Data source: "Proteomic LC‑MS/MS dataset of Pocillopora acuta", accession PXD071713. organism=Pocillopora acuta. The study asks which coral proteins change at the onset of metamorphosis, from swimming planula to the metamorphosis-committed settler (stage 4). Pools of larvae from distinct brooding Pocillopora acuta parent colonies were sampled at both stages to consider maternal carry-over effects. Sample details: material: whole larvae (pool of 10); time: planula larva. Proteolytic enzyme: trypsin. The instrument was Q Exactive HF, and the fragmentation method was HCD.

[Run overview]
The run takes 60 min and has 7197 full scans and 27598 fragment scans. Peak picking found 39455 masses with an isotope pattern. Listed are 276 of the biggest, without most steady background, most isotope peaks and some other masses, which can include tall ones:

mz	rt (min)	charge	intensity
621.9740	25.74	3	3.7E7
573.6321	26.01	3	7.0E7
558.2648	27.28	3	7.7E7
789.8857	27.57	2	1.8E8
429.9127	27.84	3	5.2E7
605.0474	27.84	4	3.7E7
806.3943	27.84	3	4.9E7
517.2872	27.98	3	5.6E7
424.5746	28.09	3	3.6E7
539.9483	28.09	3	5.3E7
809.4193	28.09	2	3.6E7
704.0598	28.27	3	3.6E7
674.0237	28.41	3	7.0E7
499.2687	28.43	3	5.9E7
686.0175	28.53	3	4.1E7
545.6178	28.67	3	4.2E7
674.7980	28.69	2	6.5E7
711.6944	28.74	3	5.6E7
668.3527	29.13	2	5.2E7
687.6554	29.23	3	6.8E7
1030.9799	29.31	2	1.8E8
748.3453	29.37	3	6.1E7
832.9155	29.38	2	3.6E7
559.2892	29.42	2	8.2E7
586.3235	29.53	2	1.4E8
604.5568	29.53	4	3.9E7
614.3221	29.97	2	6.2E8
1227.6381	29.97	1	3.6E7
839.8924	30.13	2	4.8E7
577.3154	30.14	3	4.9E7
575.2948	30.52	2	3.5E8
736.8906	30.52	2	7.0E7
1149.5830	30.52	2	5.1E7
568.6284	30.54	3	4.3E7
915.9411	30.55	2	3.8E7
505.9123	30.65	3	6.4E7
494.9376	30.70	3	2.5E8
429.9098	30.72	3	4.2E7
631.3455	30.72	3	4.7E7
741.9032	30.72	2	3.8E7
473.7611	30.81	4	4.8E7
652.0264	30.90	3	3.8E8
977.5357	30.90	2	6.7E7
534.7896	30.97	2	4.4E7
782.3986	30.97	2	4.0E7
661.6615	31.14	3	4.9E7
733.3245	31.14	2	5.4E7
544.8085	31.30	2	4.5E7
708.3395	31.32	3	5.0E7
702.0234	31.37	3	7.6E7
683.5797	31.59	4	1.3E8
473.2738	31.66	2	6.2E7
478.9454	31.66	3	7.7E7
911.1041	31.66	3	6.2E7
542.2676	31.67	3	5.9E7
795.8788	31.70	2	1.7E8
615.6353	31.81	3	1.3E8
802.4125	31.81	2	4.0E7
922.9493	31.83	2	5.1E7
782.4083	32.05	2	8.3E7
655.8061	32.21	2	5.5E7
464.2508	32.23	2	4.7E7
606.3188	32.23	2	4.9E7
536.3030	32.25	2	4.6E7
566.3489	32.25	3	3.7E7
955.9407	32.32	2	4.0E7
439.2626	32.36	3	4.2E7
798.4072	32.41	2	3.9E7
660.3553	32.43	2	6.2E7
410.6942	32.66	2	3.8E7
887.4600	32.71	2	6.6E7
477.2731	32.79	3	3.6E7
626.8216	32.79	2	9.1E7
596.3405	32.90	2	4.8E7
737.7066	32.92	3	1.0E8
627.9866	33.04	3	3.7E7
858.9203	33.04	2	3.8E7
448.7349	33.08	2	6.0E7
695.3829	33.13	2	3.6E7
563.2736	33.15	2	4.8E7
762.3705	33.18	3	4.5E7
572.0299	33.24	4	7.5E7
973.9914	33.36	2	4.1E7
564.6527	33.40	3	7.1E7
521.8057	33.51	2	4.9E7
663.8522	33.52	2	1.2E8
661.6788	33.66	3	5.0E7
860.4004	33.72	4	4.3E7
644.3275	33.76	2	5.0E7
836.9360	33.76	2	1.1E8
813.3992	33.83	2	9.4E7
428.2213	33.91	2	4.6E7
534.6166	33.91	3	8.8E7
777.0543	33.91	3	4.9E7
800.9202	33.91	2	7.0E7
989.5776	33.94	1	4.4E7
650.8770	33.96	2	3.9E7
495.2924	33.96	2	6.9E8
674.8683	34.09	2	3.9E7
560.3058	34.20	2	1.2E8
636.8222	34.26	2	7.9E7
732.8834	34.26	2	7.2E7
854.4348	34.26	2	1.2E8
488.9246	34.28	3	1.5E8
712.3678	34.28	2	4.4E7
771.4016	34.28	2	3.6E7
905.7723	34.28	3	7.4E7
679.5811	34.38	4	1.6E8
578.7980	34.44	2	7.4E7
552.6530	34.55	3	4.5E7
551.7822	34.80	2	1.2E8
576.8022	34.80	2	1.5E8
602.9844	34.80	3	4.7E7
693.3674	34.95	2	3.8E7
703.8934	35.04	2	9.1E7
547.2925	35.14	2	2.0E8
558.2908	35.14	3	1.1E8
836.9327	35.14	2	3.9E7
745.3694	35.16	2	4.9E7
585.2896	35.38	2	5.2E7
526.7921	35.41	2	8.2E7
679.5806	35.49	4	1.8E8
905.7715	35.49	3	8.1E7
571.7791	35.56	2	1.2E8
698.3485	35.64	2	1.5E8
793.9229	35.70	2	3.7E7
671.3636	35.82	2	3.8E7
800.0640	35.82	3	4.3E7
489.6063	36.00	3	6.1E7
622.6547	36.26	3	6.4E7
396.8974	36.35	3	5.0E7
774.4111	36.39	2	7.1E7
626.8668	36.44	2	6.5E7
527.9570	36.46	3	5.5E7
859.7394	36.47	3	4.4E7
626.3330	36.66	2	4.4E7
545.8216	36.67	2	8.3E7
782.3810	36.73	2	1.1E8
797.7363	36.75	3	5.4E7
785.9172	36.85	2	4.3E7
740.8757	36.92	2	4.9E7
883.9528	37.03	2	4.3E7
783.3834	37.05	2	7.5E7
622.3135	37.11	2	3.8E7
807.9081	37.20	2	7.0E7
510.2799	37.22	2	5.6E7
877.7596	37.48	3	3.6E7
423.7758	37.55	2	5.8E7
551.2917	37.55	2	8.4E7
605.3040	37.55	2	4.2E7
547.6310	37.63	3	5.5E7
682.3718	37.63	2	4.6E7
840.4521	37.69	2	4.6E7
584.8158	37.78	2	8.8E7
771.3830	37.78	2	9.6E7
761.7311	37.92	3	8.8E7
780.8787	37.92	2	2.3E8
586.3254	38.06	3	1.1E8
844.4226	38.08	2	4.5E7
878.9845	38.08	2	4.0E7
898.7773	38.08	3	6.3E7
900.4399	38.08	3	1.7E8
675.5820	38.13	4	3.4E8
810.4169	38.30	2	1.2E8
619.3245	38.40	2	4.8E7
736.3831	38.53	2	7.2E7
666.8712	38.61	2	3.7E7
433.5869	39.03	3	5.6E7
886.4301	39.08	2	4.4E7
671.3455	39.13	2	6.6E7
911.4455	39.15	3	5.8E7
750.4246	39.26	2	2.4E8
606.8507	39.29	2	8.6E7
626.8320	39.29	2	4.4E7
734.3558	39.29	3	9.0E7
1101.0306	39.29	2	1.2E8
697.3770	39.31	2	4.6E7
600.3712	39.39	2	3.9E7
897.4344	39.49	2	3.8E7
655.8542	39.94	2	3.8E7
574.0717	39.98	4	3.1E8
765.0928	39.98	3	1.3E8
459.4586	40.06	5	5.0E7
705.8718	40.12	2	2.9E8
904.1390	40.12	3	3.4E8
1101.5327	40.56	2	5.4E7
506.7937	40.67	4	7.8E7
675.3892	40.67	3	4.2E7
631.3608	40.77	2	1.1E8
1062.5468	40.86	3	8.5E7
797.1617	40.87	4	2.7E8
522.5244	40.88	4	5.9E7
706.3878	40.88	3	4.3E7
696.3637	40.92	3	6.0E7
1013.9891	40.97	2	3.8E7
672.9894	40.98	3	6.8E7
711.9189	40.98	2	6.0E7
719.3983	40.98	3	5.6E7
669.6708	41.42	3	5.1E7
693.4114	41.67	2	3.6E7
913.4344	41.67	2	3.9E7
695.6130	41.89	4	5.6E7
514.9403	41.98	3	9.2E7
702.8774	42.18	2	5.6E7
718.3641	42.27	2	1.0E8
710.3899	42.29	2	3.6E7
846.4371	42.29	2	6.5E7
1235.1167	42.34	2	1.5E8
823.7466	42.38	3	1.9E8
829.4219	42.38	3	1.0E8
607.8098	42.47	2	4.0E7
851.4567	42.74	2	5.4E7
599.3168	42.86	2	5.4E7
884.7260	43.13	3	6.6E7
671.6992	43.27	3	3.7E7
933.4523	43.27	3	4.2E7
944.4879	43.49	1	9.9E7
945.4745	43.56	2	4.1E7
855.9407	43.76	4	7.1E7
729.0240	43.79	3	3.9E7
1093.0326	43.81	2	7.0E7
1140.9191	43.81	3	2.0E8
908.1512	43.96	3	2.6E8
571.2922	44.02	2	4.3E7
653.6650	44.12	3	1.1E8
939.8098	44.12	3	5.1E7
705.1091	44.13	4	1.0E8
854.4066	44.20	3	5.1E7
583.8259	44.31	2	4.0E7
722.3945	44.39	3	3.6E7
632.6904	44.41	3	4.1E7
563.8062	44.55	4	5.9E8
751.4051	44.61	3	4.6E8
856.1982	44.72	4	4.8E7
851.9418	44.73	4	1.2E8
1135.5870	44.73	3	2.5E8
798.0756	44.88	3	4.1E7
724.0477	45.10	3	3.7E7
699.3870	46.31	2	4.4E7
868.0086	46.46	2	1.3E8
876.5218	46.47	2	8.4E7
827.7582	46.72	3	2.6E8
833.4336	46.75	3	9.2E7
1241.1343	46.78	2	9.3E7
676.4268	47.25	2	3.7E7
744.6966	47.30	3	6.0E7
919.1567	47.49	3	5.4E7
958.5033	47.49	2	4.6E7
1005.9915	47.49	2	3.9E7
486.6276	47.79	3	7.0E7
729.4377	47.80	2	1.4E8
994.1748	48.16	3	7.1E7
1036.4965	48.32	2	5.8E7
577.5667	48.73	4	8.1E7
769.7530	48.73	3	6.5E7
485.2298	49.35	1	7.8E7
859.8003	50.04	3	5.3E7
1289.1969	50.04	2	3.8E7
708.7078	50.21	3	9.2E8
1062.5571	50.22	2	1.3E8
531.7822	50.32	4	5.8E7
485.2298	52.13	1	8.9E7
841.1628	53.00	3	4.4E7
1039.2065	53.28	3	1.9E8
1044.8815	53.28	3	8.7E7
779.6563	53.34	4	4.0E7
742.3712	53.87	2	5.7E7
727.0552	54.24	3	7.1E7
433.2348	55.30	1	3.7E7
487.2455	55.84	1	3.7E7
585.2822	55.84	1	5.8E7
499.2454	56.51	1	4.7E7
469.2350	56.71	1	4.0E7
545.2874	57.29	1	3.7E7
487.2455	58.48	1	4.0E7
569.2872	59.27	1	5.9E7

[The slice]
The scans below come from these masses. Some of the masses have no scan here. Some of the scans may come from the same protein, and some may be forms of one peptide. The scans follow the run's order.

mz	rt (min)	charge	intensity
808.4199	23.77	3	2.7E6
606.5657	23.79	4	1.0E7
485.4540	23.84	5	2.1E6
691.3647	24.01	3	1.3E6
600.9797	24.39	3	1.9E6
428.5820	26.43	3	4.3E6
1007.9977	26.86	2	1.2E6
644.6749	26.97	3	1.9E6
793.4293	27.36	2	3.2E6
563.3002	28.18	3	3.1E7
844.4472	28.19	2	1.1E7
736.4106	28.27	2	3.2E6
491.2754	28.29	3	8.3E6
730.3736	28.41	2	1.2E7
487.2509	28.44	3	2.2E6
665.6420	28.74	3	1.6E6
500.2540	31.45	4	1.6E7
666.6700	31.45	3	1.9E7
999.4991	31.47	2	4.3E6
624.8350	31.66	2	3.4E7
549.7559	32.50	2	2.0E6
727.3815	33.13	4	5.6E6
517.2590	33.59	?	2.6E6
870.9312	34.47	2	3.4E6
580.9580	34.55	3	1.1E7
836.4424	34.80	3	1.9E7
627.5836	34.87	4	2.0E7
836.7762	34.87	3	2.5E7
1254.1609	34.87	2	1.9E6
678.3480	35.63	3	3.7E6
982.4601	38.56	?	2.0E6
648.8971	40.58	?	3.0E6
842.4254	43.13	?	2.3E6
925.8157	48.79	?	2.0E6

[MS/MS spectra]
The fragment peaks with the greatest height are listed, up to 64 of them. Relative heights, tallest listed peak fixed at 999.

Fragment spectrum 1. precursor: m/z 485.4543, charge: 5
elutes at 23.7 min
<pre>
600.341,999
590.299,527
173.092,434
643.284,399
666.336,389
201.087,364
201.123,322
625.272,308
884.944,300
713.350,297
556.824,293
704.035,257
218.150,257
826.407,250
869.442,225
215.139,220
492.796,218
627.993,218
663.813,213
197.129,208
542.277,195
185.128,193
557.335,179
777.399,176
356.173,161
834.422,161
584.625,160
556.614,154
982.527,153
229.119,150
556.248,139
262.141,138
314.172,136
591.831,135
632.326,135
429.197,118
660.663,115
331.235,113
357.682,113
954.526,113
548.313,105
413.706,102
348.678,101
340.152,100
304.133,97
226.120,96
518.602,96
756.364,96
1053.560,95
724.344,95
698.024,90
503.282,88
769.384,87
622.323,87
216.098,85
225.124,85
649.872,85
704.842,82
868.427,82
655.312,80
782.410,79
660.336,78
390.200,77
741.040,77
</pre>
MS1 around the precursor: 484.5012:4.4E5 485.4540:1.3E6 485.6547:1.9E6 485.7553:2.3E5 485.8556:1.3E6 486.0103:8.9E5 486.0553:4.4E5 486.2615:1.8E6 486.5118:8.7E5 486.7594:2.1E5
Annotation:
| m/z | ion |
|---|---|
| 590.299 | y15^3 |
| 666.336 | y17^3 |
| 884.944 | y15^2 |
| 713.350 | y12^2 |
| 704.035 | y18^3 |
| 826.407 | y7 |
| 627.993 | y16^3 |
| 663.813 | y11^2 |
| 542.277 | b5 |
| 185.128 | b2 |
| 777.399 | y13^2 |
| 834.422 | y14^2 |
| 556.614 | y14^3 |
| 262.141 | y2 |
| 314.172 | b3 |
| 632.326 | y5 |
| 429.197 | AELD internal |
| 413.706 | y7^2 |
| 518.602 | y13^3 |
| 503.282 | y4 |
| 769.384 | y6 |
| 704.842 | y12-NH3^2 |
| 655.312 | y11-NH3^2 |
| 390.200 | y3 |
Likeliest peptide: IAELDITNKVNEEKGHELQDK - 99%
Probable co-eluting peptide: AFHEASVSQDRPTAILAK (4+, m/z 486.01): y2 218.150, y3 331.235, b3 356.173, b5 556.248, b6 643.284

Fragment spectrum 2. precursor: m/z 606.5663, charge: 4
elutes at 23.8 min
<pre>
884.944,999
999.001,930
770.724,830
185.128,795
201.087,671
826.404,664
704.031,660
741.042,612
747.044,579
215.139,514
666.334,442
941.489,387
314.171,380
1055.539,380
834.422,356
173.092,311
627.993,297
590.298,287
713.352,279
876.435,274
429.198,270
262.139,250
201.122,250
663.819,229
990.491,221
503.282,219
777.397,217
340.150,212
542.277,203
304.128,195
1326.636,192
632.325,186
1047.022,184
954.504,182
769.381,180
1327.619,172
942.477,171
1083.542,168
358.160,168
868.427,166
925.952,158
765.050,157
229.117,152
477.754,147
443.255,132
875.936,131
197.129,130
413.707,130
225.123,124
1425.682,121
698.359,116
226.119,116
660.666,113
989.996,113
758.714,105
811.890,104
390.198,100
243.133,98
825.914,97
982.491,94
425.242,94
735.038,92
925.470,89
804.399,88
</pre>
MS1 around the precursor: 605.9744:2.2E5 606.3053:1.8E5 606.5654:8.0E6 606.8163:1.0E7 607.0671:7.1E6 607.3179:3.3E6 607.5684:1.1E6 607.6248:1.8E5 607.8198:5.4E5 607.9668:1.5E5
The same neutral mass as scan 1, in a different charge state and at about the same time. Shared peaks include that scan's y12^2, y13^2, y14^2, y15^2, y15^3, y16^3, y17^3 and y18^3.
Annotation:
| m/z | ion |
|---|---|
| 884.944 | y15^2 |
| 999.001 | y17^2 |
| 770.724 | y20^3 |
| 185.128 | b2 |
| 201.087 | AE internal |
| 826.404 | y7 |
| 704.031 | y18^3 |
| 747.044 | y19^3 |
| 215.139 | IT internal |
| 666.334 | y17^3 |
| 941.489 | y16^2 |
| 314.171 | b3 |
| 1055.539 | y18^2 |
| 834.422 | y14^2 |
| 173.092 | AE-CO internal |
| 627.993 | y16^3 |
| 590.298 | y15^3 |
| 713.352 | y12^2 |
| 876.435 | y15-NH3^2 |
| 429.198 | AELD internal |
| 262.139 | y2 |
| 201.122 | LD-CO internal |
| 663.819 | y11^2 |
| 990.491 | y17-NH3^2 |
| 503.282 | y4 |
| 777.397 | y13^2 |
| 340.150 | ELD-H2O internal |
| 542.277 | b5 |
| 1326.636 | y11 |
| 632.325 | y5 |
| 1047.022 | y18-NH3^2 |
| 954.504 | y8 |
| 769.381 | y6 |
| 1083.542 | y9 |
| 358.160 | ELD internal |
| 229.117 | LD internal |
| 477.754 | y8^2 |
| 875.936 | y15-H2O^2 |
| 197.129 | IT-H2O internal |
| 413.707 | y7^2 |
| 225.123 | EL-H2O internal |
| 989.996 | y17-H2O^2 |
| 390.198 | y3 |
| 243.133 | EL internal |
| 825.914 | y14-NH3^2 |
Likeliest peptide: IAELDITNKVNEEKGHELQDK - 99%

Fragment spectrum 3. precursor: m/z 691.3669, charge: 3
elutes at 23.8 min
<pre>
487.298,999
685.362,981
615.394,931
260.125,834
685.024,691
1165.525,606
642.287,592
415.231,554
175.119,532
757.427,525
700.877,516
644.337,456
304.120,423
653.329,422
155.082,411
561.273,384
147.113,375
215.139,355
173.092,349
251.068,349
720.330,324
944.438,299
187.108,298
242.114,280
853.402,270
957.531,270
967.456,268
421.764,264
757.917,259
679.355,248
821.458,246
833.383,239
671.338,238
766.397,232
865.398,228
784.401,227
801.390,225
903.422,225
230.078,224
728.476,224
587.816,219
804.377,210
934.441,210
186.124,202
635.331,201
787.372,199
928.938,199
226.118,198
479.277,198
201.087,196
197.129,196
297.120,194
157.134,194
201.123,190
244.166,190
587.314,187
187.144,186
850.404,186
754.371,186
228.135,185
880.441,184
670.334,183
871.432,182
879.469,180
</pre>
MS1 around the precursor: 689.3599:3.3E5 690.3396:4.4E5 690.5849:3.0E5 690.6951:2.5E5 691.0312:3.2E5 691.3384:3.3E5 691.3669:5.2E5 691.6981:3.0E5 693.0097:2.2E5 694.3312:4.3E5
Annotation:
| m/z | ion |
|---|---|
| 487.298 | y4 |
| 685.362 | precursor-NH3^3 |
| 615.394 | y5 |
| 685.024 | precursor-H2O^3 |
| 175.119 | y1 |
| 757.427 | y13^2 |
| 700.877 | y12^2 |
| 644.337 | y11^2 |
| 653.329 | b6-H2O |
| 173.092 | a2 |
| 720.330 | b13-NH3^2 |
| 421.764 | y7^2 |
| 671.338 | b6 |
| 230.078 | ND internal |
| 728.476 | y6 |
| 587.816 | y10^2 13C |
| 635.331 | y11-H2O^2 |
| 479.277 | y8^2 |
| 201.087 | b2 |
| 297.120 | b3-H2O |
| 587.314 | y10^2 |
| 228.135 | IN internal |
Likeliest peptide: EANDKLINSEDNLKAQIR isolated at M+1 - 99%

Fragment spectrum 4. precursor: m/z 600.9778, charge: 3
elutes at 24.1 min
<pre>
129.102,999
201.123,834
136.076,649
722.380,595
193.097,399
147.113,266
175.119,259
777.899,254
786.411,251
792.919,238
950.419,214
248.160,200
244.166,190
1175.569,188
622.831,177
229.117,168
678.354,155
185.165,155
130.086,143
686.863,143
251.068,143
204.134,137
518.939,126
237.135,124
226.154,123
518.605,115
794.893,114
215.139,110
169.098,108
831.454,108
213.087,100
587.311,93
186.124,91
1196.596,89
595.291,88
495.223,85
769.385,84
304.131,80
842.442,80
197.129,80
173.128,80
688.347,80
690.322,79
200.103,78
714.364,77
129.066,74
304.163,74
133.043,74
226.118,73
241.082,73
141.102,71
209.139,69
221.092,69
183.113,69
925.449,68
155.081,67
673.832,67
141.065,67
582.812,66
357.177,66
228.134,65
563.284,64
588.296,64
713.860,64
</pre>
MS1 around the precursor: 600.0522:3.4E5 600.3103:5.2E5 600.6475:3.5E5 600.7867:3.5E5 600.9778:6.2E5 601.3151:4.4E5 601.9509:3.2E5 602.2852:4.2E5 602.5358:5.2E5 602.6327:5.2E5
Annotation:
| m/z | ion |
|---|---|
| 129.102 | y1-H2O |
| 201.123 | a2 |
| 722.380 | y13^2 |
| 147.113 | y1 |
| 777.899 | y14-NH3^2 |
| 786.411 | y14^2 |
| 248.160 | y2 |
| 622.831 | y11^2 |
| 229.117 | b2 |
| 678.354 | y12-NH3^2 |
| 130.086 | y1-NH3 |
| 686.863 | y12^2 |
| 587.311 | y10^2 |
| 1196.596 | b11 |
| 714.364 | y13-NH3^2 13C |
| 357.177 | b3 |
| 713.860 | y13-NH3^2 |
Likeliest peptide: DLQAQANLRGELNETK isolated at M+1 - 99%

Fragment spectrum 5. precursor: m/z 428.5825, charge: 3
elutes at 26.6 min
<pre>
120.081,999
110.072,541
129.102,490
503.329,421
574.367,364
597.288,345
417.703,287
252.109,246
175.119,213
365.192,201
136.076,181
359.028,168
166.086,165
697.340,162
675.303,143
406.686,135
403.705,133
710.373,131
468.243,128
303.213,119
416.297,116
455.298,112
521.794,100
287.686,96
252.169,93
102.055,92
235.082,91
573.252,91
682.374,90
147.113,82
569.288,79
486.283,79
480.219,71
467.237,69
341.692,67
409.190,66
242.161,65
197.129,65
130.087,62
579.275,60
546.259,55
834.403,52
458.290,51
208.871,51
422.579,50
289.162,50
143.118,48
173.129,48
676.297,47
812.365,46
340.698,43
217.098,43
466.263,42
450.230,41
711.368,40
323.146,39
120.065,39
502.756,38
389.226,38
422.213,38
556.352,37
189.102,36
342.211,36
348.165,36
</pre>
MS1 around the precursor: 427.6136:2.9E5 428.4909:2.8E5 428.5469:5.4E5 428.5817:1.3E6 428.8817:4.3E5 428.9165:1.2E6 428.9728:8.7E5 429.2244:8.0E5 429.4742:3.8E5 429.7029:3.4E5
Annotation:
| m/z | ion |
|---|---|
| 503.329 | y4 |
| 574.367 | y5 |
| 597.288 | b5 |
| 175.119 | y1 |
| 710.373 | b6 |
| 468.243 | b4 |
| 303.213 | y2 |
| 416.297 | y3 |
| 521.794 | y9-NH3^2 |
| 287.686 | y5^2 |
| 252.169 | y4^2 |
| 102.055 | Imm-E |
| 682.374 | a6 |
| 569.288 | a5 |
| 197.129 | a2 |
| 579.275 | b5-H2O |
| 422.579 | precursor-H2O^3 |
| 466.263 | y8^2 |
| 450.230 | b4-H2O |
| 556.352 | y5-H2O |
Likeliest peptide: [Gln->pyro-Glu]-QLKDEIASLKR - 99%

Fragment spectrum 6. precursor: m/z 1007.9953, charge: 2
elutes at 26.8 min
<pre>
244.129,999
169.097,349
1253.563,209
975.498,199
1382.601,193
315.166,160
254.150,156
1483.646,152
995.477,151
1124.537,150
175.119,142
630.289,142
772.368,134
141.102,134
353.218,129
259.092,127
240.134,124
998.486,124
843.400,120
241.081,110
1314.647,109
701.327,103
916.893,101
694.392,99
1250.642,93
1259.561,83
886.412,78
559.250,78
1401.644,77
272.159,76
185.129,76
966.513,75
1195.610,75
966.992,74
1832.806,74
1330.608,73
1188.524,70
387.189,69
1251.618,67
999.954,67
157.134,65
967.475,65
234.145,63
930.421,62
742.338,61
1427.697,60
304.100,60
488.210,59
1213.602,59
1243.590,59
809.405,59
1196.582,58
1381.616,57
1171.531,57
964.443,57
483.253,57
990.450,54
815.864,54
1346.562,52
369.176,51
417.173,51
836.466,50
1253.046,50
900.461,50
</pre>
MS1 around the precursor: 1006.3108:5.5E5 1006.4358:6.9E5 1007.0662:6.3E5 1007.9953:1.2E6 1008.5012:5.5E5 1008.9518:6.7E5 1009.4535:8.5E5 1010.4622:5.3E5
Annotation:
| m/z | ion |
|---|---|
| 975.498 | precursor-CH4SO^2 |
| 175.119 | y1 |
| 240.134 | b2-H2O |
| 998.486 | precursor-H2O^2 |
| 1314.647 | y11 |
| 1250.642 | y11-CH4SO |
| 886.412 | b8 |
| 387.189 | b3 |
| 1243.590 | y10 |
| 369.176 | b3-H2O |
| 836.466 | y7-CH4SO |
| 900.461 | y7 |
Likeliest peptide: EKEAEIADLDHNM[Oxidation]TLLR isolated at M+1 - 80%

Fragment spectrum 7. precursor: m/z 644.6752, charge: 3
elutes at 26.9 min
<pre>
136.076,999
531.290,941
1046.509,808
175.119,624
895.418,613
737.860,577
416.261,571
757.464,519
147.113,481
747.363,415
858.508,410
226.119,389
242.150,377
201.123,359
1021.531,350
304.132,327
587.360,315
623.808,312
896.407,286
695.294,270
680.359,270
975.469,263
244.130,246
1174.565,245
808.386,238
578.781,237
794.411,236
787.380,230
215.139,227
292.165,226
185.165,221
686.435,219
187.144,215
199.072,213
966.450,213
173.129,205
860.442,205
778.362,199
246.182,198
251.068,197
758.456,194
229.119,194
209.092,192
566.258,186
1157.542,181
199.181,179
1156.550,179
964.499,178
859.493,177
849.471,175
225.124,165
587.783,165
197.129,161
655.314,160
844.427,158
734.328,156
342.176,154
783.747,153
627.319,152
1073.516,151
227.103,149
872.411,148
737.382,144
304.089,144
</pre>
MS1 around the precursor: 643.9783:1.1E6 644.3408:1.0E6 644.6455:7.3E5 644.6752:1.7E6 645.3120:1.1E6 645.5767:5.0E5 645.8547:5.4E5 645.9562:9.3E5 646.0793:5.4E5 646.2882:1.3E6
Annotation:
| m/z | ion |
|---|---|
| 531.290 | y4 |
| 175.119 | y1 |
| 416.261 | y3 |
| 757.464 | y6 |
| 858.508 | y7 |
| 226.119 | b2-H2O |
| 244.130 | b2 |
| 1174.565 | b10 |
| 578.781 | b10-H2O^2 |
| 1157.542 | b10-NH3 |
| 1156.550 | b10-H2O |
| 587.783 | b10^2 |
| 1073.516 | b9 |
| 227.103 | b2-NH3 |
| 737.382 | y12^2 |
Likeliest peptide: DKTLKENDETILDLQR isolated at M+1 - 90%

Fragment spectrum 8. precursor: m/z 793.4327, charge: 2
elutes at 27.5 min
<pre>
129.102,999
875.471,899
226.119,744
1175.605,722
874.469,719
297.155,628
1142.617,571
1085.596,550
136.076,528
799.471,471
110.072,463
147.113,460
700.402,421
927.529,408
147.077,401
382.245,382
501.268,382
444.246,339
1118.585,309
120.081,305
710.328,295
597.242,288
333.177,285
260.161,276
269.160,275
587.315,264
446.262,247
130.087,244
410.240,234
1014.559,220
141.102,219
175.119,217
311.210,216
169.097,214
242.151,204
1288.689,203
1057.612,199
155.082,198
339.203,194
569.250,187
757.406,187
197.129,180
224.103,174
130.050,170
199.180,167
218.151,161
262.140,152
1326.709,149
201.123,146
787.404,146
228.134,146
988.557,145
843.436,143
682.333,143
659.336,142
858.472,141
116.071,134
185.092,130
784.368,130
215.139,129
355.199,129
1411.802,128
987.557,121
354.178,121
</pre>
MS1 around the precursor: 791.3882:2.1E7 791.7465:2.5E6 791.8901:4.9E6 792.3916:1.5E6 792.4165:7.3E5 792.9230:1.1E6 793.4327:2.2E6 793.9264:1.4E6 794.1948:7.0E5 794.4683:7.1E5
Annotation:
| m/z | ion |
|---|---|
| 226.119 | AGP internal |
| 1142.617 | b11 |
| 1085.596 | b10 |
| 799.471 | b7 |
| 700.402 | b6 |
| 927.529 | b8 |
| 147.077 | y1 |
| 501.268 | y5 |
| 444.246 | y4 |
| 260.161 | y2 |
| 587.315 | b5 |
| 1014.559 | b9 |
| 242.151 | y2-H2O |
| 130.050 | y1-NH3 |
| 1326.709 | b13 |
| 659.336 | y7 |
| 355.199 | GPSL internal |
Likeliest peptide: SRTEIIVQSAGPSLQ - 99%

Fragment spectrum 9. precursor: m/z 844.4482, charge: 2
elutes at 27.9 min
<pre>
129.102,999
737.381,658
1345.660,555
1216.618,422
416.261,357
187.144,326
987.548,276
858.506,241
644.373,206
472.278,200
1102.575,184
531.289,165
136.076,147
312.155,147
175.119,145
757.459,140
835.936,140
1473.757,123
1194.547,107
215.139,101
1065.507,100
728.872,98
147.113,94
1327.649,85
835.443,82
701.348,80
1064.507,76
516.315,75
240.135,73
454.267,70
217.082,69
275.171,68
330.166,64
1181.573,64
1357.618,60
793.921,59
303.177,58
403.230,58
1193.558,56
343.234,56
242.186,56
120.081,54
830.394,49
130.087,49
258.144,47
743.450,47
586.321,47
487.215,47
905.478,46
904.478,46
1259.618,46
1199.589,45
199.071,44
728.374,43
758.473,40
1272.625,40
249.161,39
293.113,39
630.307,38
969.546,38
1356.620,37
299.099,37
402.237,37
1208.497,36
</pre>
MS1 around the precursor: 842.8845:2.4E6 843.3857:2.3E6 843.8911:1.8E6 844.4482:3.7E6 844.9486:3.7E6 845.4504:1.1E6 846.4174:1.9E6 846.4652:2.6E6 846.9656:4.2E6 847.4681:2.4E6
Annotation:
| m/z | ion |
|---|---|
| 737.381 | y12^2 |
| 1345.660 | y11 |
| 1216.618 | y10 |
| 416.261 | y3 |
| 187.144 | a2 |
| 987.548 | y8 |
| 858.506 | y7 |
| 644.373 | y5 |
| 472.278 | b4 |
| 1102.575 | y9 |
| 531.289 | y4 |
| 175.119 | y1 |
| 757.459 | y6 |
| 835.936 | precursor-NH3^2 |
| 1473.757 | y12 |
| 215.139 | b2 |
| 728.872 | y12-NH3^2 |
| 1327.649 | y11-H2O |
| 835.443 | precursor-H2O^2 |
| 701.348 | b6 |
| 240.135 | KE-H2O internal |
| 454.267 | b4-H2O |
| 793.921 | y13^2 |
| 303.177 | y2 |
| 343.234 | b3 |
| 242.186 | LK internal |
| 830.394 | b7 |
| 258.144 | KE internal |
| 586.321 | b5 |
| 487.215 | KEND internal |
| 1199.589 | y10-NH3 |
| 728.374 | y12-H2O^2 |
| 1272.625 | b11 |
| 969.546 | y8-H2O |
Likeliest peptide: TLKENDETILDLQR - 99%
Probable co-eluting peptide: DTLYEC[Carbamidomethyl]C[Carbamidomethyl]GAVLQGAK (2+, m/z 842.89): y1 147.113, b2 217.082, y3 275.171, b3 330.166, y4 403.230, y5 516.315

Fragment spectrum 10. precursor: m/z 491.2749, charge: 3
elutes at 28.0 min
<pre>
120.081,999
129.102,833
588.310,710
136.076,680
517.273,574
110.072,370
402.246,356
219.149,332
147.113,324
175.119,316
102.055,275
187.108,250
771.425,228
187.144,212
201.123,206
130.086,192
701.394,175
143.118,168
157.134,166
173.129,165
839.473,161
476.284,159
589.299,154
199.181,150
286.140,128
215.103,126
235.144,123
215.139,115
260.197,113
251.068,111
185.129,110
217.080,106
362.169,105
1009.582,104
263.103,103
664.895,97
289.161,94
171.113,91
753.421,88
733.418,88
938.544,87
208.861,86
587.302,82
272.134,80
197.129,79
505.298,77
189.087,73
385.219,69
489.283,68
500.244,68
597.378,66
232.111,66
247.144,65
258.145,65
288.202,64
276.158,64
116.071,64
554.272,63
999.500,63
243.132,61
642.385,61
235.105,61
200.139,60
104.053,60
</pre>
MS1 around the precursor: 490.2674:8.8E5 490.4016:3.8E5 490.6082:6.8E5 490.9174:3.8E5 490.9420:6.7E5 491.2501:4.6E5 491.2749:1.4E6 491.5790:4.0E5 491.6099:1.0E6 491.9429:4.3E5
Annotation:
| m/z | ion |
|---|---|
| 588.310 | y5 |
| 517.273 | y4 |
| 402.246 | y3 |
| 175.119 | y1 |
| 102.055 | Imm-E |
| 771.425 | b7 |
| 701.394 | y6 |
| 157.134 | a2 |
| 185.129 | b2 |
| 289.161 | y2 |
| 753.421 | b7-H2O |
| 272.134 | y2-NH3 |
| 385.219 | y3-NH3 |
| 500.244 | y4-NH3 |
| 642.385 | b6 |
Likeliest peptide: LAKLESELADINR - 99%
Probable co-eluting peptide: VFDVAVNQHTVLK (3+, m/z 490.61): y1 147.113, b2 247.144, y2 260.197, b3 362.169, y7 839.473, y8 938.544, y9 1009.582

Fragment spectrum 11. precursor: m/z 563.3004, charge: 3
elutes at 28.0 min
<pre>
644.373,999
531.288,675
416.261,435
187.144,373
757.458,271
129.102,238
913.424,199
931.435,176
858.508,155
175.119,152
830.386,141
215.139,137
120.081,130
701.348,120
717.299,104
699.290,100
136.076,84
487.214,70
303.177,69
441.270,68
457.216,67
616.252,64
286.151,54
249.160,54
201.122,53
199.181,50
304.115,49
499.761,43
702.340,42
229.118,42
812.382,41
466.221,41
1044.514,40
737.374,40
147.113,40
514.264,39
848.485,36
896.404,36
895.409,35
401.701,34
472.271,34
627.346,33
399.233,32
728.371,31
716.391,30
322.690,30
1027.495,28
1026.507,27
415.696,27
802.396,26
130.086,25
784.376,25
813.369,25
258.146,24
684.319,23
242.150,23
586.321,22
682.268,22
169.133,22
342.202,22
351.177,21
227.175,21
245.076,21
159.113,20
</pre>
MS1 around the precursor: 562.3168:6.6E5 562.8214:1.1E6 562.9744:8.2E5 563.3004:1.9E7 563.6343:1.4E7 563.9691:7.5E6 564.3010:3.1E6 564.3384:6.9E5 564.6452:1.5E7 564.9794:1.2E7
The same neutral mass as scan 9, in a different charge state and at about the same time. Shared peaks include scan 9's y1, y2, y3, y4, y5, y6, y7 and y12^2.
Annotation:
| m/z | ion |
|---|---|
| 644.373 | y5 |
| 531.288 | y4 |
| 416.261 | y3 |
| 187.144 | a2 |
| 757.458 | y6 |
| 913.424 | b8-H2O |
| 931.435 | b8 |
| 858.508 | y7 |
| 175.119 | y1 |
| 830.386 | b7 |
| 215.139 | b2 |
| 701.348 | b6 |
| 487.214 | KEND internal |
| 303.177 | y2 |
| 457.216 | b8-H2O^2 |
| 286.151 | y2-NH3 |
| 201.122 | LD-CO internal |
| 199.181 | IL-CO internal |
| 229.118 | LD internal |
| 812.382 | b7-H2O |
| 466.221 | b8^2 |
| 1044.514 | b9 |
| 737.374 | y12^2 |
| 514.264 | y4-NH3 |
| 472.271 | b4 |
| 627.346 | y5-NH3 |
| 399.233 | y3-NH3 |
| 728.371 | y12-H2O^2 |
| 322.690 | y5^2 |
| 1027.495 | b9-NH3 |
| 1026.507 | b9-H2O |
| 415.696 | b7^2 |
| 802.396 | a7 |
| 813.369 | b7-NH3 |
| 258.146 | KE internal |
| 684.319 | b6-NH3 |
| 242.150 | LQ internal |
| 586.321 | b5 |
| 342.202 | ILD internal |
| 351.177 | b6^2 |
| 227.175 | IL internal |
| 245.076 | DE internal |
Likeliest peptide: TLKENDETILDLQR - 99%

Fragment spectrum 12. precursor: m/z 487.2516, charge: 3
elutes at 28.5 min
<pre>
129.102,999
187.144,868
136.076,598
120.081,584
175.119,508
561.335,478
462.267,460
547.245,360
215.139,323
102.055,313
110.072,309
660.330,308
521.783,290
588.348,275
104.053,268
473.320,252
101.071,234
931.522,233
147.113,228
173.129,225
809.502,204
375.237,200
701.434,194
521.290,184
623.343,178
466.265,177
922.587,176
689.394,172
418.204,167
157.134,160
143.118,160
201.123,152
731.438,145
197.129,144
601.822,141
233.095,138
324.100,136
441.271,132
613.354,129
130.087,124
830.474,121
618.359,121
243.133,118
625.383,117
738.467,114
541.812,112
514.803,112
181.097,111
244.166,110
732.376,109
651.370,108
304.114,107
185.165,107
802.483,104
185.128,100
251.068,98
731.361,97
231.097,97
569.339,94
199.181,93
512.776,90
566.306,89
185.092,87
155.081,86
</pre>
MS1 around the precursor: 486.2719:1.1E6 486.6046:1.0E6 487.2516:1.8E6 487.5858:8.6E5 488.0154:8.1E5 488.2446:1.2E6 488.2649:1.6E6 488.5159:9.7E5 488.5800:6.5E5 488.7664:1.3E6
Annotation:
| m/z | ion |
|---|---|
| 175.119 | y1 |
| 561.335 | y5 |
| 462.267 | y4 |
| 101.071 | Imm-Q |
| 375.237 | y3 |
| 731.438 | y7 |
Likeliest peptide: TDQTDAPGIVSSLR - 90%

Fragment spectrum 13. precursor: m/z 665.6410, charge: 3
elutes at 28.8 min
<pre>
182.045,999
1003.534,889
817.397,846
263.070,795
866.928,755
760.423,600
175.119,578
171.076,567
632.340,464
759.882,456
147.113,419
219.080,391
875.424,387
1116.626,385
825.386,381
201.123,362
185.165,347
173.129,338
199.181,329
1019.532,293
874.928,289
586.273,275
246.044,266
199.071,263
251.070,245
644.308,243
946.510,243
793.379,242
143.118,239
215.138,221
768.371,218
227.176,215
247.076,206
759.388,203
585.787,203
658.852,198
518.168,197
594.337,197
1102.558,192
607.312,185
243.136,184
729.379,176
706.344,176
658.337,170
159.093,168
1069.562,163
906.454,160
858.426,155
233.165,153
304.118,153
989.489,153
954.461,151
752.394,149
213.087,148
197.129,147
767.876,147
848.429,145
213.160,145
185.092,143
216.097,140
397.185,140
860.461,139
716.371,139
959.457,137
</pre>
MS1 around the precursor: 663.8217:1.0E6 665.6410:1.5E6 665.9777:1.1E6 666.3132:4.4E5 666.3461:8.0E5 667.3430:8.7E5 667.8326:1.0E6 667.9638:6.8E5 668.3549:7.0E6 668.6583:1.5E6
Annotation:
| m/z | ion |
|---|---|
| 1003.534 | y8 |
| 817.397 | y14^2 |
| 263.070 | b2 |
| 866.928 | y15^2 |
| 175.119 | y1 |
| 632.340 | y5 |
| 759.882 | y13^2 |
| 1116.626 | y9 |
| 199.071 | b2-CH4SO |
| 644.308 | precursor-CH4SO^3 |
| 946.510 | y7 |
| 658.852 | y11^2 |
| 594.337 | y10^2 |
| 159.093 | Imm-W |
| 716.371 | y12^2 |
Likeliest peptide: DM[Oxidation]VDSDEALGWKNEITR - 99%

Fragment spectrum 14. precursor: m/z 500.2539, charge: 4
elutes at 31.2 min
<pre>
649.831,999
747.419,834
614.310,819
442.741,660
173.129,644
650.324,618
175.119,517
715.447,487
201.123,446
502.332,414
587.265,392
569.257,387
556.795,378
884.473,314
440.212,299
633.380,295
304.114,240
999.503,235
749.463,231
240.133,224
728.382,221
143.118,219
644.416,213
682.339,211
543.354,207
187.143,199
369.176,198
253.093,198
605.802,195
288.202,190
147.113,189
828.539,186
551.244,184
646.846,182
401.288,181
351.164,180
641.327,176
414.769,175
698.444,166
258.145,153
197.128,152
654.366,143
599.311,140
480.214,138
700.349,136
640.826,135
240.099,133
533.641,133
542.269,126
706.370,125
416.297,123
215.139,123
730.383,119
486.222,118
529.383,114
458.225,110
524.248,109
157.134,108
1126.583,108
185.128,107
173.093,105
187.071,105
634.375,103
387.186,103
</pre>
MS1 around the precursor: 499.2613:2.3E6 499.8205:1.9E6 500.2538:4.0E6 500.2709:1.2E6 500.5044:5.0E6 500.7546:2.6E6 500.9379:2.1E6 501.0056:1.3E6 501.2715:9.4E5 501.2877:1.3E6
Annotation:
| m/z | ion |
|---|---|
| 649.831 | y11^2 |
| 747.419 | y6 |
| 614.310 | y10^2 |
| 442.741 | y7^2 |
| 175.119 | y1 |
| 502.332 | y4 |
| 587.265 | b5 |
| 569.257 | b5-H2O |
| 556.795 | y9^2 |
| 884.473 | y7 |
| 440.212 | b4-H2O |
| 633.380 | y5 |
| 999.503 | b9 |
| 240.133 | b2-H2O |
| 682.339 | b6-H2O |
| 187.143 | TL-CO internal |
| 369.176 | b3-H2O |
| 253.093 | DH internal |
| 605.802 | y10-NH3^2 |
| 288.202 | y2 |
| 401.288 | y3 |
| 641.327 | y11-H2O^2 13C |
| 258.145 | b2 |
| 197.128 | TL-H2O internal |
| 700.349 | b6 |
| 640.826 | y11-H2O^2 |
| 706.370 | y12^2 |
| 215.139 | TL internal |
| 730.383 | y6-NH3 |
| 458.225 | b4 |
| 157.134 | IA-CO internal |
| 185.128 | IA internal |
| 187.071 | AD internal |
| 387.186 | b3 |
Likeliest peptide: EKEAEIADLDHNMTLLR - 99%

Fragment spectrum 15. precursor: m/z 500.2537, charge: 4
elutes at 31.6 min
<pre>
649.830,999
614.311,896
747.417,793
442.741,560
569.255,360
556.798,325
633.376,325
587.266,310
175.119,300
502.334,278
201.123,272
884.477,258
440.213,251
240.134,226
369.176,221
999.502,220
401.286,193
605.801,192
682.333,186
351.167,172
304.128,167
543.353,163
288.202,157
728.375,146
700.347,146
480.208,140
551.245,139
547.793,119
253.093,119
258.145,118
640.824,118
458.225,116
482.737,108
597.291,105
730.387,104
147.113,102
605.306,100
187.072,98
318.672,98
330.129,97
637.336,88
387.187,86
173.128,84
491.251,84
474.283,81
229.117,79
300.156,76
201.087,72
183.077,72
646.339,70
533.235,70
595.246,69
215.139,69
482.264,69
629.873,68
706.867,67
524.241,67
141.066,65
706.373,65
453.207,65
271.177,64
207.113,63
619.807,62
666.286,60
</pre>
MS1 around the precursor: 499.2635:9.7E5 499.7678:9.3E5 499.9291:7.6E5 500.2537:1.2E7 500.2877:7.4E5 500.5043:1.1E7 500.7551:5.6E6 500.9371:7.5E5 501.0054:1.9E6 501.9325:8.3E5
Same precursor as scan 14 and at about the same time. Shared peaks include scan 14's y5, y6, y7, y7^2, y9^2, y10^2, y11^2 and y12^2.
Annotation:
| m/z | ion |
|---|---|
| 649.830 | y11^2 |
| 614.311 | y10^2 |
| 747.417 | y6 |
| 442.741 | y7^2 |
| 569.255 | b5-H2O |
| 556.798 | y9^2 |
| 633.376 | y5 |
| 587.266 | b5 |
| 175.119 | y1 |
| 502.334 | y4 |
| 201.123 | DL-CO internal |
| 884.477 | y7 |
| 440.213 | b4-H2O |
| 240.134 | b2-H2O |
| 369.176 | b3-H2O |
| 999.502 | b9 |
| 401.286 | y3 |
| 605.801 | y10-NH3^2 |
| 682.333 | b6-H2O |
| 288.202 | y2 |
| 700.347 | b6 |
| 547.793 | y9-H2O^2 |
| 253.093 | DH internal |
| 258.145 | b2 |
| 640.824 | y11-H2O^2 |
| 458.225 | b4 |
| 730.387 | y6-NH3 |
| 605.306 | y10-H2O^2 |
| 187.072 | AD internal |
| 330.129 | EAE internal |
| 387.187 | b3 |
| 491.251 | b9-H2O^2 |
| 229.117 | DL internal |
| 300.156 | IAD internal |
| 201.087 | EA internal |
| 183.077 | EA-H2O internal |
| 215.139 | TL internal |
| 706.373 | y12^2 |
| 271.177 | y2-NH3 |
Likeliest peptide: EKEAEIADLDHNMTLLR - 99%

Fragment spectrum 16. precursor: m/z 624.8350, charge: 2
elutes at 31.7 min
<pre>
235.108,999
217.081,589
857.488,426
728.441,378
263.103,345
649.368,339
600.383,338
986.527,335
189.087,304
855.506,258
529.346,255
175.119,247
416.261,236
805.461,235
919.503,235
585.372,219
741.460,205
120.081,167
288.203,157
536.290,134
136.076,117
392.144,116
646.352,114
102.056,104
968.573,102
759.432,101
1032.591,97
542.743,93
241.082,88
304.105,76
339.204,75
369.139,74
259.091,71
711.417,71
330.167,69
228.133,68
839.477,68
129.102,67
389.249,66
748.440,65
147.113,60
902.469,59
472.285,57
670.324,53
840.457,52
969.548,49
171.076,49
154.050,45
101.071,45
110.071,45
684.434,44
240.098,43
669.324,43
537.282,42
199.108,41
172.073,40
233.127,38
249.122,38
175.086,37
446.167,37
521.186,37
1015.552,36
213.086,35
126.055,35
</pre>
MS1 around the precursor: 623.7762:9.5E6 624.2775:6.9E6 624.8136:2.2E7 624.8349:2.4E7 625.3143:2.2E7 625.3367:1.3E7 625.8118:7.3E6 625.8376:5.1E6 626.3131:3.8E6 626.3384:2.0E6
Annotation:
| m/z | ion |
|---|---|
| 217.081 | b2 |
| 649.368 | y5 |
| 189.087 | a2 |
| 855.506 | y8-CH4SO |
| 175.119 | y1 |
| 805.461 | y7 |
| 919.503 | y8 |
| 585.372 | y5-CH4SO |
| 741.460 | y7-CH4SO |
| 288.203 | y2 |
| 536.290 | y4 |
| 102.056 | Imm-E |
| 1032.591 | y9 |
| 330.167 | b3 |
| 389.249 | y3 |
| 748.440 | y6 |
| 902.469 | y8-NH3 |
| 472.285 | y4-CH4SO |
| 1015.552 | y9-NH3 |
Likeliest peptide: SELNGVIM[Oxidation]TLR - 99%

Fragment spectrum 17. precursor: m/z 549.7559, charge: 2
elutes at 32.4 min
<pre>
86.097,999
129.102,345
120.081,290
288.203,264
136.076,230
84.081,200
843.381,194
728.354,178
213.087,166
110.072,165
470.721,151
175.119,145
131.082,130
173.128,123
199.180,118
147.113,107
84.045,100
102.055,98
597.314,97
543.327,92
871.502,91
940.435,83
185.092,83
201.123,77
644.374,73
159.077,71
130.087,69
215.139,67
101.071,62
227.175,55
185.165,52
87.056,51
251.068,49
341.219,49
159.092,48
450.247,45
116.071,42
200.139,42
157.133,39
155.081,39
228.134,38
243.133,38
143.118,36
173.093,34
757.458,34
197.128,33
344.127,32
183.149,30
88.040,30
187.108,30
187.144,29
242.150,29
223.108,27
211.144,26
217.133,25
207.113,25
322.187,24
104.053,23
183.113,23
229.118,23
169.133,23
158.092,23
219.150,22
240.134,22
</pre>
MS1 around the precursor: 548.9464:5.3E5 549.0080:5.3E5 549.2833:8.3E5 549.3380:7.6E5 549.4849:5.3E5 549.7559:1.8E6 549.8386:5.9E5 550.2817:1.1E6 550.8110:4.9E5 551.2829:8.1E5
Annotation:
| m/z | ion |
|---|---|
| 120.081 | Imm-F |
| 843.381 | y6 |
| 728.354 | y5 |
| 470.721 | y7^2 |
| 175.119 | y1 |
| 131.082 | a2 |
| 84.045 | Imm-Q-NH3 |
| 597.314 | y4 |
| 940.435 | y7 |
| 159.077 | b2 |
| 101.071 | Imm-Q |
| 450.247 | y3 |
| 228.134 | a3 |
| 344.127 | PDM internal |
| 88.040 | Imm-D |
| 322.187 | y2 |
| 104.053 | Imm-M |
| 158.092 | y1-NH3 |
Likeliest peptide: SAPDMFQFR - 99%

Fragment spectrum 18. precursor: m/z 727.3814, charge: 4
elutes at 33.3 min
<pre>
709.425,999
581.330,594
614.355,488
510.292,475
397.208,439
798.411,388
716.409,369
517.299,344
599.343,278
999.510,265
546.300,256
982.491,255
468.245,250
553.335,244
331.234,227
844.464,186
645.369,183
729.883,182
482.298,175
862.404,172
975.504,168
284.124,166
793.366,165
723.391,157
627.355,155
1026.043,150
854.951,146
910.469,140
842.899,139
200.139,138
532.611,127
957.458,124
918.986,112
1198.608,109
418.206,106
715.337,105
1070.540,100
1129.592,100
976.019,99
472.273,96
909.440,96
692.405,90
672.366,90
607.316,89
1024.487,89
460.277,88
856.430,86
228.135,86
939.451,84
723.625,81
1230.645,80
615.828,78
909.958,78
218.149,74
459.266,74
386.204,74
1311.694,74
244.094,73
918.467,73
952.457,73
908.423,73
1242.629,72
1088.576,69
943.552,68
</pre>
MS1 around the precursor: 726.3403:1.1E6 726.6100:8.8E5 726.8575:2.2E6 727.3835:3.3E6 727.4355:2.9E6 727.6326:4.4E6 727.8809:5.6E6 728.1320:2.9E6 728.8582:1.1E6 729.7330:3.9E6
Annotation:
| m/z | ion |
|---|---|
| 798.411 | y14^2 |
| 716.409 | y6 |
| 546.300 | y4 |
| 982.491 | b18^2 |
| 844.464 | y7 |
| 645.369 | y5 |
| 729.883 | y13^2 |
| 627.355 | y5-H2O |
| 1026.043 | y18^2 |
| 854.951 | y15^2 |
| 910.469 | y16-NH3^2 |
| 200.139 | b2 |
| 532.611 | y14^3 |
| 957.458 | b9 |
| 918.986 | y16^2 |
| 1198.608 | b11 |
| 418.206 | y3 |
| 1070.540 | b10 |
| 1129.592 | y10 |
| 472.273 | y8^2 |
| 909.440 | b17-NH3^2 |
| 672.366 | y12^2 |
| 607.316 | y11-NH3^2 |
| 856.430 | b8 |
| 939.451 | b9-H2O |
| 1230.645 | y11 |
| 615.828 | y11^2 |
| 386.204 | b4 |
| 1311.694 | b12 |
Likeliest peptide: AKADQDNLTIQIHDLTGEVQAVKQDR - 99%

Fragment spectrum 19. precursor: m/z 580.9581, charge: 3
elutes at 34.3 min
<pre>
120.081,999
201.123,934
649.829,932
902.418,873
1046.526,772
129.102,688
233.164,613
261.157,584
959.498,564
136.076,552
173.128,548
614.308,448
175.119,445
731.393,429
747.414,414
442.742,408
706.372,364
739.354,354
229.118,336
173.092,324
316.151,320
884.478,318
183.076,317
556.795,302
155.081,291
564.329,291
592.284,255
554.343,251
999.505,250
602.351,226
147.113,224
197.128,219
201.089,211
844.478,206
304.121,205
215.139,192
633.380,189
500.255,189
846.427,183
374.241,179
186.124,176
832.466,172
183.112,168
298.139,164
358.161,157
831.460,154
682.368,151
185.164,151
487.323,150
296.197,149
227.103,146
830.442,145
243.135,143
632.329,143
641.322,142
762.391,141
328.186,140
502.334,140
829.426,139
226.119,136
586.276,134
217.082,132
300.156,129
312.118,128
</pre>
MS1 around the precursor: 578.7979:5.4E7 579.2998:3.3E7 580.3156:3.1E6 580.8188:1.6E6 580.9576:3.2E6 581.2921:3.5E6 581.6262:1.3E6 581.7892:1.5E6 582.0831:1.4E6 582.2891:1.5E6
Compared with scan 15, this peptide measures about 257.13 Da lighter. Recurring here: scan 15's y5, y6, y7, y7^2, y9^2, y10^2, y11^2 and y12^2. Moved by the same mass: scan 15's b4 to 201.089 (b2 here).
Annotation:
| m/z | ion |
|---|---|
| 649.829 | y11^2 |
| 614.308 | y10^2 |
| 175.119 | y1 |
| 747.414 | y6 |
| 442.742 | y7^2 |
| 706.372 | y12^2 |
| 173.092 | a2 |
| 884.478 | y7 |
| 183.076 | b2-H2O |
| 556.795 | y9^2 |
| 999.505 | y8 |
| 201.089 | b2 |
| 633.380 | y5 |
| 500.255 | y8^2 |
| 641.322 | y11-NH3^2 |
| 502.334 | y4 |
| 300.156 | IAD internal |
| 312.118 | b3-H2O |
Likeliest peptide: EAEIADLDHNMTLLR - 99%
Probable co-eluting peptide: LSDLEDLINK (2+, m/z 580.31): y1 147.113, b2 201.123, y2 261.157, b3 316.151, y3 374.241, y4 487.323, y5 602.351, y6 731.393, y7 844.478, y8 959.498

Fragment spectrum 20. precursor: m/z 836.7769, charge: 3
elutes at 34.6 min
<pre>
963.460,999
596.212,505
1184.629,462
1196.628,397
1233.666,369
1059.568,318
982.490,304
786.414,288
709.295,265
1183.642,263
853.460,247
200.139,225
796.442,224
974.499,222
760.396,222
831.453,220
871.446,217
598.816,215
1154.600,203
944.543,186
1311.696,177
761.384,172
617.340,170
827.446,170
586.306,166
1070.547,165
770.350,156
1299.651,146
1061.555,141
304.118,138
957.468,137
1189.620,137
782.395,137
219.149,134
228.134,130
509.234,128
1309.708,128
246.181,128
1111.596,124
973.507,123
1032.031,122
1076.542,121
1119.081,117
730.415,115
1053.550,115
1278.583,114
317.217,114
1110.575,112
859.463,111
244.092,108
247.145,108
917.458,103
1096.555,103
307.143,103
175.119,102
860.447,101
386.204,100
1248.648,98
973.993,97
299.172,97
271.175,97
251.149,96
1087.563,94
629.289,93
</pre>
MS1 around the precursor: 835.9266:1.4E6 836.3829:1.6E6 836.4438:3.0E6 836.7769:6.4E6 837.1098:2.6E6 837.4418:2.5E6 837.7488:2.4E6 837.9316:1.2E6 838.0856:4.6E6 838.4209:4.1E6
Annotation:
| m/z | ion |
|---|---|
| 1196.628 | y11 |
| 1059.568 | y10 |
| 982.490 | b18^2 |
| 200.139 | b2 |
| 974.499 | b18-NH3^2 13C |
| 831.453 | y8 |
| 598.816 | y11^2 |
| 1154.600 | y21^2 |
| 944.543 | y9 |
| 1311.696 | b12 |
| 1070.547 | b10 |
| 1061.555 | y19^2 |
| 957.468 | b9 |
| 782.395 | b14^2 |
| 1309.708 | y12 |
| 246.181 | y2 |
| 1032.031 | b19^2 |
| 1119.081 | y20^2 |
| 730.415 | y7 |
| 317.217 | y3 |
| 1110.575 | y20-NH3^2 |
| 386.204 | b4 |
| 973.993 | b18-NH3^2 |
| 299.172 | VQA internal |
| 271.175 | b3 |
| 629.289 | b6 |
Likeliest peptide: AKADQDNLTIQIHDLTGEVQAVK isolated at M+1 - 99%

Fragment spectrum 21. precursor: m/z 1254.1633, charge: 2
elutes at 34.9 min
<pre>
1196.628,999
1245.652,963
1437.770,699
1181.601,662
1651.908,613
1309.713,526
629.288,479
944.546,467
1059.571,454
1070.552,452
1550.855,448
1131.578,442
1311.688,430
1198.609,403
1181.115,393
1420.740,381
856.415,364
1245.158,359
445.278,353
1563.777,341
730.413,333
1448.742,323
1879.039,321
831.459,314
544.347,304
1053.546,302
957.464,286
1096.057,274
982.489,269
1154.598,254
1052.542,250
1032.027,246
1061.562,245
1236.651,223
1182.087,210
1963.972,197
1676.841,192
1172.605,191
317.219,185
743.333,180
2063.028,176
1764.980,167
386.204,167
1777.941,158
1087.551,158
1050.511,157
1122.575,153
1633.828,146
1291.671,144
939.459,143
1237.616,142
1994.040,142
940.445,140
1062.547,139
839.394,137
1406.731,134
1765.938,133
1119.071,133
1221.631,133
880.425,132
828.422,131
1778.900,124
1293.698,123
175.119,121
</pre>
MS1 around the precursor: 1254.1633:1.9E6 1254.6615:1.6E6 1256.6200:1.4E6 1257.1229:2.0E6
Relative to scan 18, the neutral mass is about 399.18 Da lighter. The peaks in common include that scan's b4, b8, b9, b10, b11, b12 and b18^2. Moved by the same mass: that scan's y6 to 317.219 (y3 here), y7 to 445.278 (y4 here), y10 to 730.413 (y7 here), y11 to 831.459 (y8 here).
Annotation:
| m/z | ion |
|---|---|
| 1196.628 | y11 |
| 1245.652 | precursor-NH3^2 |
| 1437.770 | y13 |
| 1651.908 | y15 |
| 1309.713 | y12 |
| 629.288 | b6 |
| 944.546 | y9 |
| 1059.571 | y10 |
| 1070.552 | b10 |
| 1550.855 | y14 |
| 1131.578 | b21^2 |
| 1311.688 | b12 |
| 1198.609 | b11 |
| 1181.115 | b22^2 |
| 1420.740 | y13-NH3 |
| 856.415 | b8 |
| 1245.158 | precursor-H2O^2 |
| 445.278 | y4 |
| 1563.777 | b14 |
| 730.413 | y7 |
| 1448.742 | b13 |
| 1879.039 | y17 |
| 831.459 | y8 |
| 544.347 | y5 |
| 1053.546 | b10-H2O 13C |
| 957.464 | b9 |
| 1096.057 | b20^2 |
| 982.489 | b18^2 |
| 1154.598 | y21^2 |
| 1052.542 | b10-H2O |
| 1032.027 | b19^2 |
| 1061.562 | y19^2 |
| 1963.972 | b18 |
| 1172.605 | b22-NH3^2 |
| 317.219 | y3 |
| 743.333 | b7 |
| 2063.028 | b19 |
| 1764.980 | y16 |
| 386.204 | b4 |
| 1087.551 | b20-NH3^2 |
| 1122.575 | b21-H2O^2 |
| 939.459 | b9-H2O |
| 1994.040 | y18 |
| 940.445 | b9-NH3 |
| 839.394 | b8-NH3 |
| 1119.071 | y20^2 |
| 828.422 | a8 |
Likeliest peptide: AKADQDNLTIQIHDLTGEVQAVK - 99%

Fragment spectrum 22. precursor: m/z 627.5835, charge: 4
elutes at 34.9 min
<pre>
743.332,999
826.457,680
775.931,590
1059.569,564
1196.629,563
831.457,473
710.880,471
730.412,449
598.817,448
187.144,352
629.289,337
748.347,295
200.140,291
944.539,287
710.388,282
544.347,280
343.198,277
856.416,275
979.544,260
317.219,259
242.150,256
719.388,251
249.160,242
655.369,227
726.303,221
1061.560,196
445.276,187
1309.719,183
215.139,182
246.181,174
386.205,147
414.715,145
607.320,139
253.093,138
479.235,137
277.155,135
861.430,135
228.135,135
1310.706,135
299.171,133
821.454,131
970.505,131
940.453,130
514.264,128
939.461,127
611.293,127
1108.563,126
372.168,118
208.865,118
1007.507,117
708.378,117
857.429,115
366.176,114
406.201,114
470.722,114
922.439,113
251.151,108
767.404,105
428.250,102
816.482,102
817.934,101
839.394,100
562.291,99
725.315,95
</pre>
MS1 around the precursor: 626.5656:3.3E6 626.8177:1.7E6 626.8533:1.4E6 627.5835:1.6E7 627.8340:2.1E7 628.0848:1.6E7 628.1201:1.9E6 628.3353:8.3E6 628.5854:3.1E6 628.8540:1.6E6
Same neutral mass as scan 21, in a different charge state and at about the same time. Shared peaks include scan 21's y5, y7, y8, y9, y10, y11, y12 and y19^2.
Annotation:
| m/z | ion |
|---|---|
| 743.332 | b7 |
| 826.457 | y15^2 |
| 775.931 | y14^2 |
| 1059.569 | y10 |
| 1196.629 | y11 |
| 831.457 | y8 |
| 710.880 | y13-NH3^2 |
| 730.412 | y7 |
| 598.817 | y11^2 |
| 187.144 | LT-CO internal |
| 629.289 | b6 |
| 200.140 | b2 |
| 944.539 | y9 |
| 710.388 | y13-H2O^2 |
| 544.347 | y5 |
| 343.198 | TIQ internal |
| 856.416 | b8 |
| 317.219 | y3 |
| 242.150 | IQ internal |
| 719.388 | y13^2 |
| 726.303 | b7-NH3 |
| 1061.560 | y19^2 |
| 445.276 | y4 |
| 1309.719 | y12 |
| 215.139 | LT internal |
| 246.181 | y2 |
| 386.205 | b4 |
| 253.093 | HD internal |
| 479.235 | b9^2 |
| 228.135 | NL internal |
| 299.171 | VQA internal |
| 514.264 | b5 |
| 939.461 | b9-H2O |
| 372.168 | b7^2 |
| 366.176 | IHD internal |
| 470.722 | b9-NH3^2 |
| 251.151 | IH internal |
| 428.250 | y4-NH3 |
| 817.934 | y15-NH3^2 |
| 839.394 | b8-NH3 |
| 725.315 | b7-H2O |
Likeliest peptide: AKADQDNLTIQIHDLTGEVQAVK - 99%

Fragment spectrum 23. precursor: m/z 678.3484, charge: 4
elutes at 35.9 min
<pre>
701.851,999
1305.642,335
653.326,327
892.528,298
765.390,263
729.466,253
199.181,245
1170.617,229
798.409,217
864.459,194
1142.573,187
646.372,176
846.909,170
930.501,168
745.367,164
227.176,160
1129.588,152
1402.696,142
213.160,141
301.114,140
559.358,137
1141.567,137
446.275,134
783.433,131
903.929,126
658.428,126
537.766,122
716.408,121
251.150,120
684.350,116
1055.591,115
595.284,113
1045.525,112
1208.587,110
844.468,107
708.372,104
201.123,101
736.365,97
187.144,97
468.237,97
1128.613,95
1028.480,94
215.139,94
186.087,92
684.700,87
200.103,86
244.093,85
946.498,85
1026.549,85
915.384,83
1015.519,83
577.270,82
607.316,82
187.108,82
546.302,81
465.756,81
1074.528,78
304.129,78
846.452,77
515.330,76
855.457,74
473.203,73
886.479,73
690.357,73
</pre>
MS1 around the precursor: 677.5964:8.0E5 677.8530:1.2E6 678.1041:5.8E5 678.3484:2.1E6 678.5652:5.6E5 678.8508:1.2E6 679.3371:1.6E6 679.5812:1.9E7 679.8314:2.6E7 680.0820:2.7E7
Annotation:
| m/z | ion |
|---|---|
| 798.409 | y14^2 |
| 716.408 | y6 |
| 844.468 | y7 |
| 607.316 | y11-NH3^2 |
| 546.302 | y4 |
Likeliest peptide: ADQDNLTIQIHDLTGEVQAVKQDR isolated at M+3 - 50%

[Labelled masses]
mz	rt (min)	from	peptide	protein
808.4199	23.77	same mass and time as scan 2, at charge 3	IAELDITNKVNEEKGHELQDK	Uncharacterized protein (A0A3M6T619)
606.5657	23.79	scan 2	IAELDITNKVNEEKGHELQDK	Uncharacterized protein (A0A3M6T619)
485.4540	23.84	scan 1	IAELDITNKVNEEKGHELQDK	Uncharacterized protein (A0A3M6T619)
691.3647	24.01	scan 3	EANDKLINSEDNLKAQIR isolated at M+1	Uncharacterized protein (A0A3M6T619)
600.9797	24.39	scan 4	DLQAQANLRGELNETK isolated at M+1	Uncharacterized protein (A0A3M6T619)
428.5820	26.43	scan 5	[Gln->pyro-Glu]-QLKDEIASLKR	Uncharacterized protein (A0A3M6T619)
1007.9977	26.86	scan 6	EKEAEIADLDHNM[Oxidation]TLLR isolated at M+1 (uncertain)	Uncharacterized protein (A0A3M6T619), if the peptide is right
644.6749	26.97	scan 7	DKTLKENDETILDLQR isolated at M+1	Uncharacterized protein (A0A3M6T619)
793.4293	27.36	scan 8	SRTEIIVQSAGPSLQ	Uncharacterized protein (A0A3M6T619)
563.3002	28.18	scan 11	TLKENDETILDLQR	Uncharacterized protein (A0A3M6T619)
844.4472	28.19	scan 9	TLKENDETILDLQR	Uncharacterized protein (A0A3M6T619)
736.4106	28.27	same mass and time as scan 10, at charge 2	LAKLESELADINR	Uncharacterized protein (A0A3M6T619)
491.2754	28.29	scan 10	LAKLESELADINR	Uncharacterized protein (A0A3M6T619)
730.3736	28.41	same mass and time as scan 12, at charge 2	TDQTDAPGIVSSLR	Uncharacterized protein (A0A3M6T619)
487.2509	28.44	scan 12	TDQTDAPGIVSSLR	Uncharacterized protein (A0A3M6T619)
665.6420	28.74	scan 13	DM[Oxidation]VDSDEALGWKNEITR	Uncharacterized protein (A0A3M6T619)
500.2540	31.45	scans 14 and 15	EKEAEIADLDHNMTLLR	Uncharacterized protein (A0A3M6T619)
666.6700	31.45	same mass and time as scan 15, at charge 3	EKEAEIADLDHNMTLLR	Uncharacterized protein (A0A3M6T619)
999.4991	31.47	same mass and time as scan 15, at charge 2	EKEAEIADLDHNMTLLR	Uncharacterized protein (A0A3M6T619)
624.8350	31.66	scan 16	SELNGVIM[Oxidation]TLR	Uncharacterized protein (A0A3M6T619)
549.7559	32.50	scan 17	SAPDMFQFR	Uncharacterized protein (A0A3M6T619)
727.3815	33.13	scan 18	AKADQDNLTIQIHDLTGEVQAVKQDR	Uncharacterized protein (A0A3M6T619)
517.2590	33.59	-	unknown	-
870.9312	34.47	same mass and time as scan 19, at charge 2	EAEIADLDHNMTLLR	Uncharacterized protein (A0A3M6T619)
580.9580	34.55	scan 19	EAEIADLDHNMTLLR	Uncharacterized protein (A0A3M6T619)
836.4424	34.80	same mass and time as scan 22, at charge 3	AKADQDNLTIQIHDLTGEVQAVK	Uncharacterized protein (A0A3M6T619)
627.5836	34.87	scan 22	AKADQDNLTIQIHDLTGEVQAVK	Uncharacterized protein (A0A3M6T619)
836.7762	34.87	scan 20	AKADQDNLTIQIHDLTGEVQAVK isolated at M+1	Uncharacterized protein (A0A3M6T619)
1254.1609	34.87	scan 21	AKADQDNLTIQIHDLTGEVQAVK	Uncharacterized protein (A0A3M6T619)
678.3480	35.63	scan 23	ADQDNLTIQIHDLTGEVQAVKQDR isolated at M+3 (uncertain)	Uncharacterized protein (A0A3M6T619), if the peptide is right
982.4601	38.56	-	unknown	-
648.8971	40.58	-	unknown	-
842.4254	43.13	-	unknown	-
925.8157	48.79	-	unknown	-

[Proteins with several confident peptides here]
- Scans 1, 2, 3, 4, 5, 7, 8, 9, 10, 11, 12, 13, 14, 15, 16, 17, 18, 19, 20, 21 and 22: 16 peptides of Uncharacterized protein (pdam_00001018, A0A3M6T619, Pocillopora damicornis). These scans cover residues 1580-1600, 1678-1693, 1705-1718, 1801-1816, 1822-1847, 1863-1873, 1880-1914, 2002-2025, 2062-2074, 2104-2120 and 2203-2213 of its 2782 residues. Scans 6 and 23 may belong here too.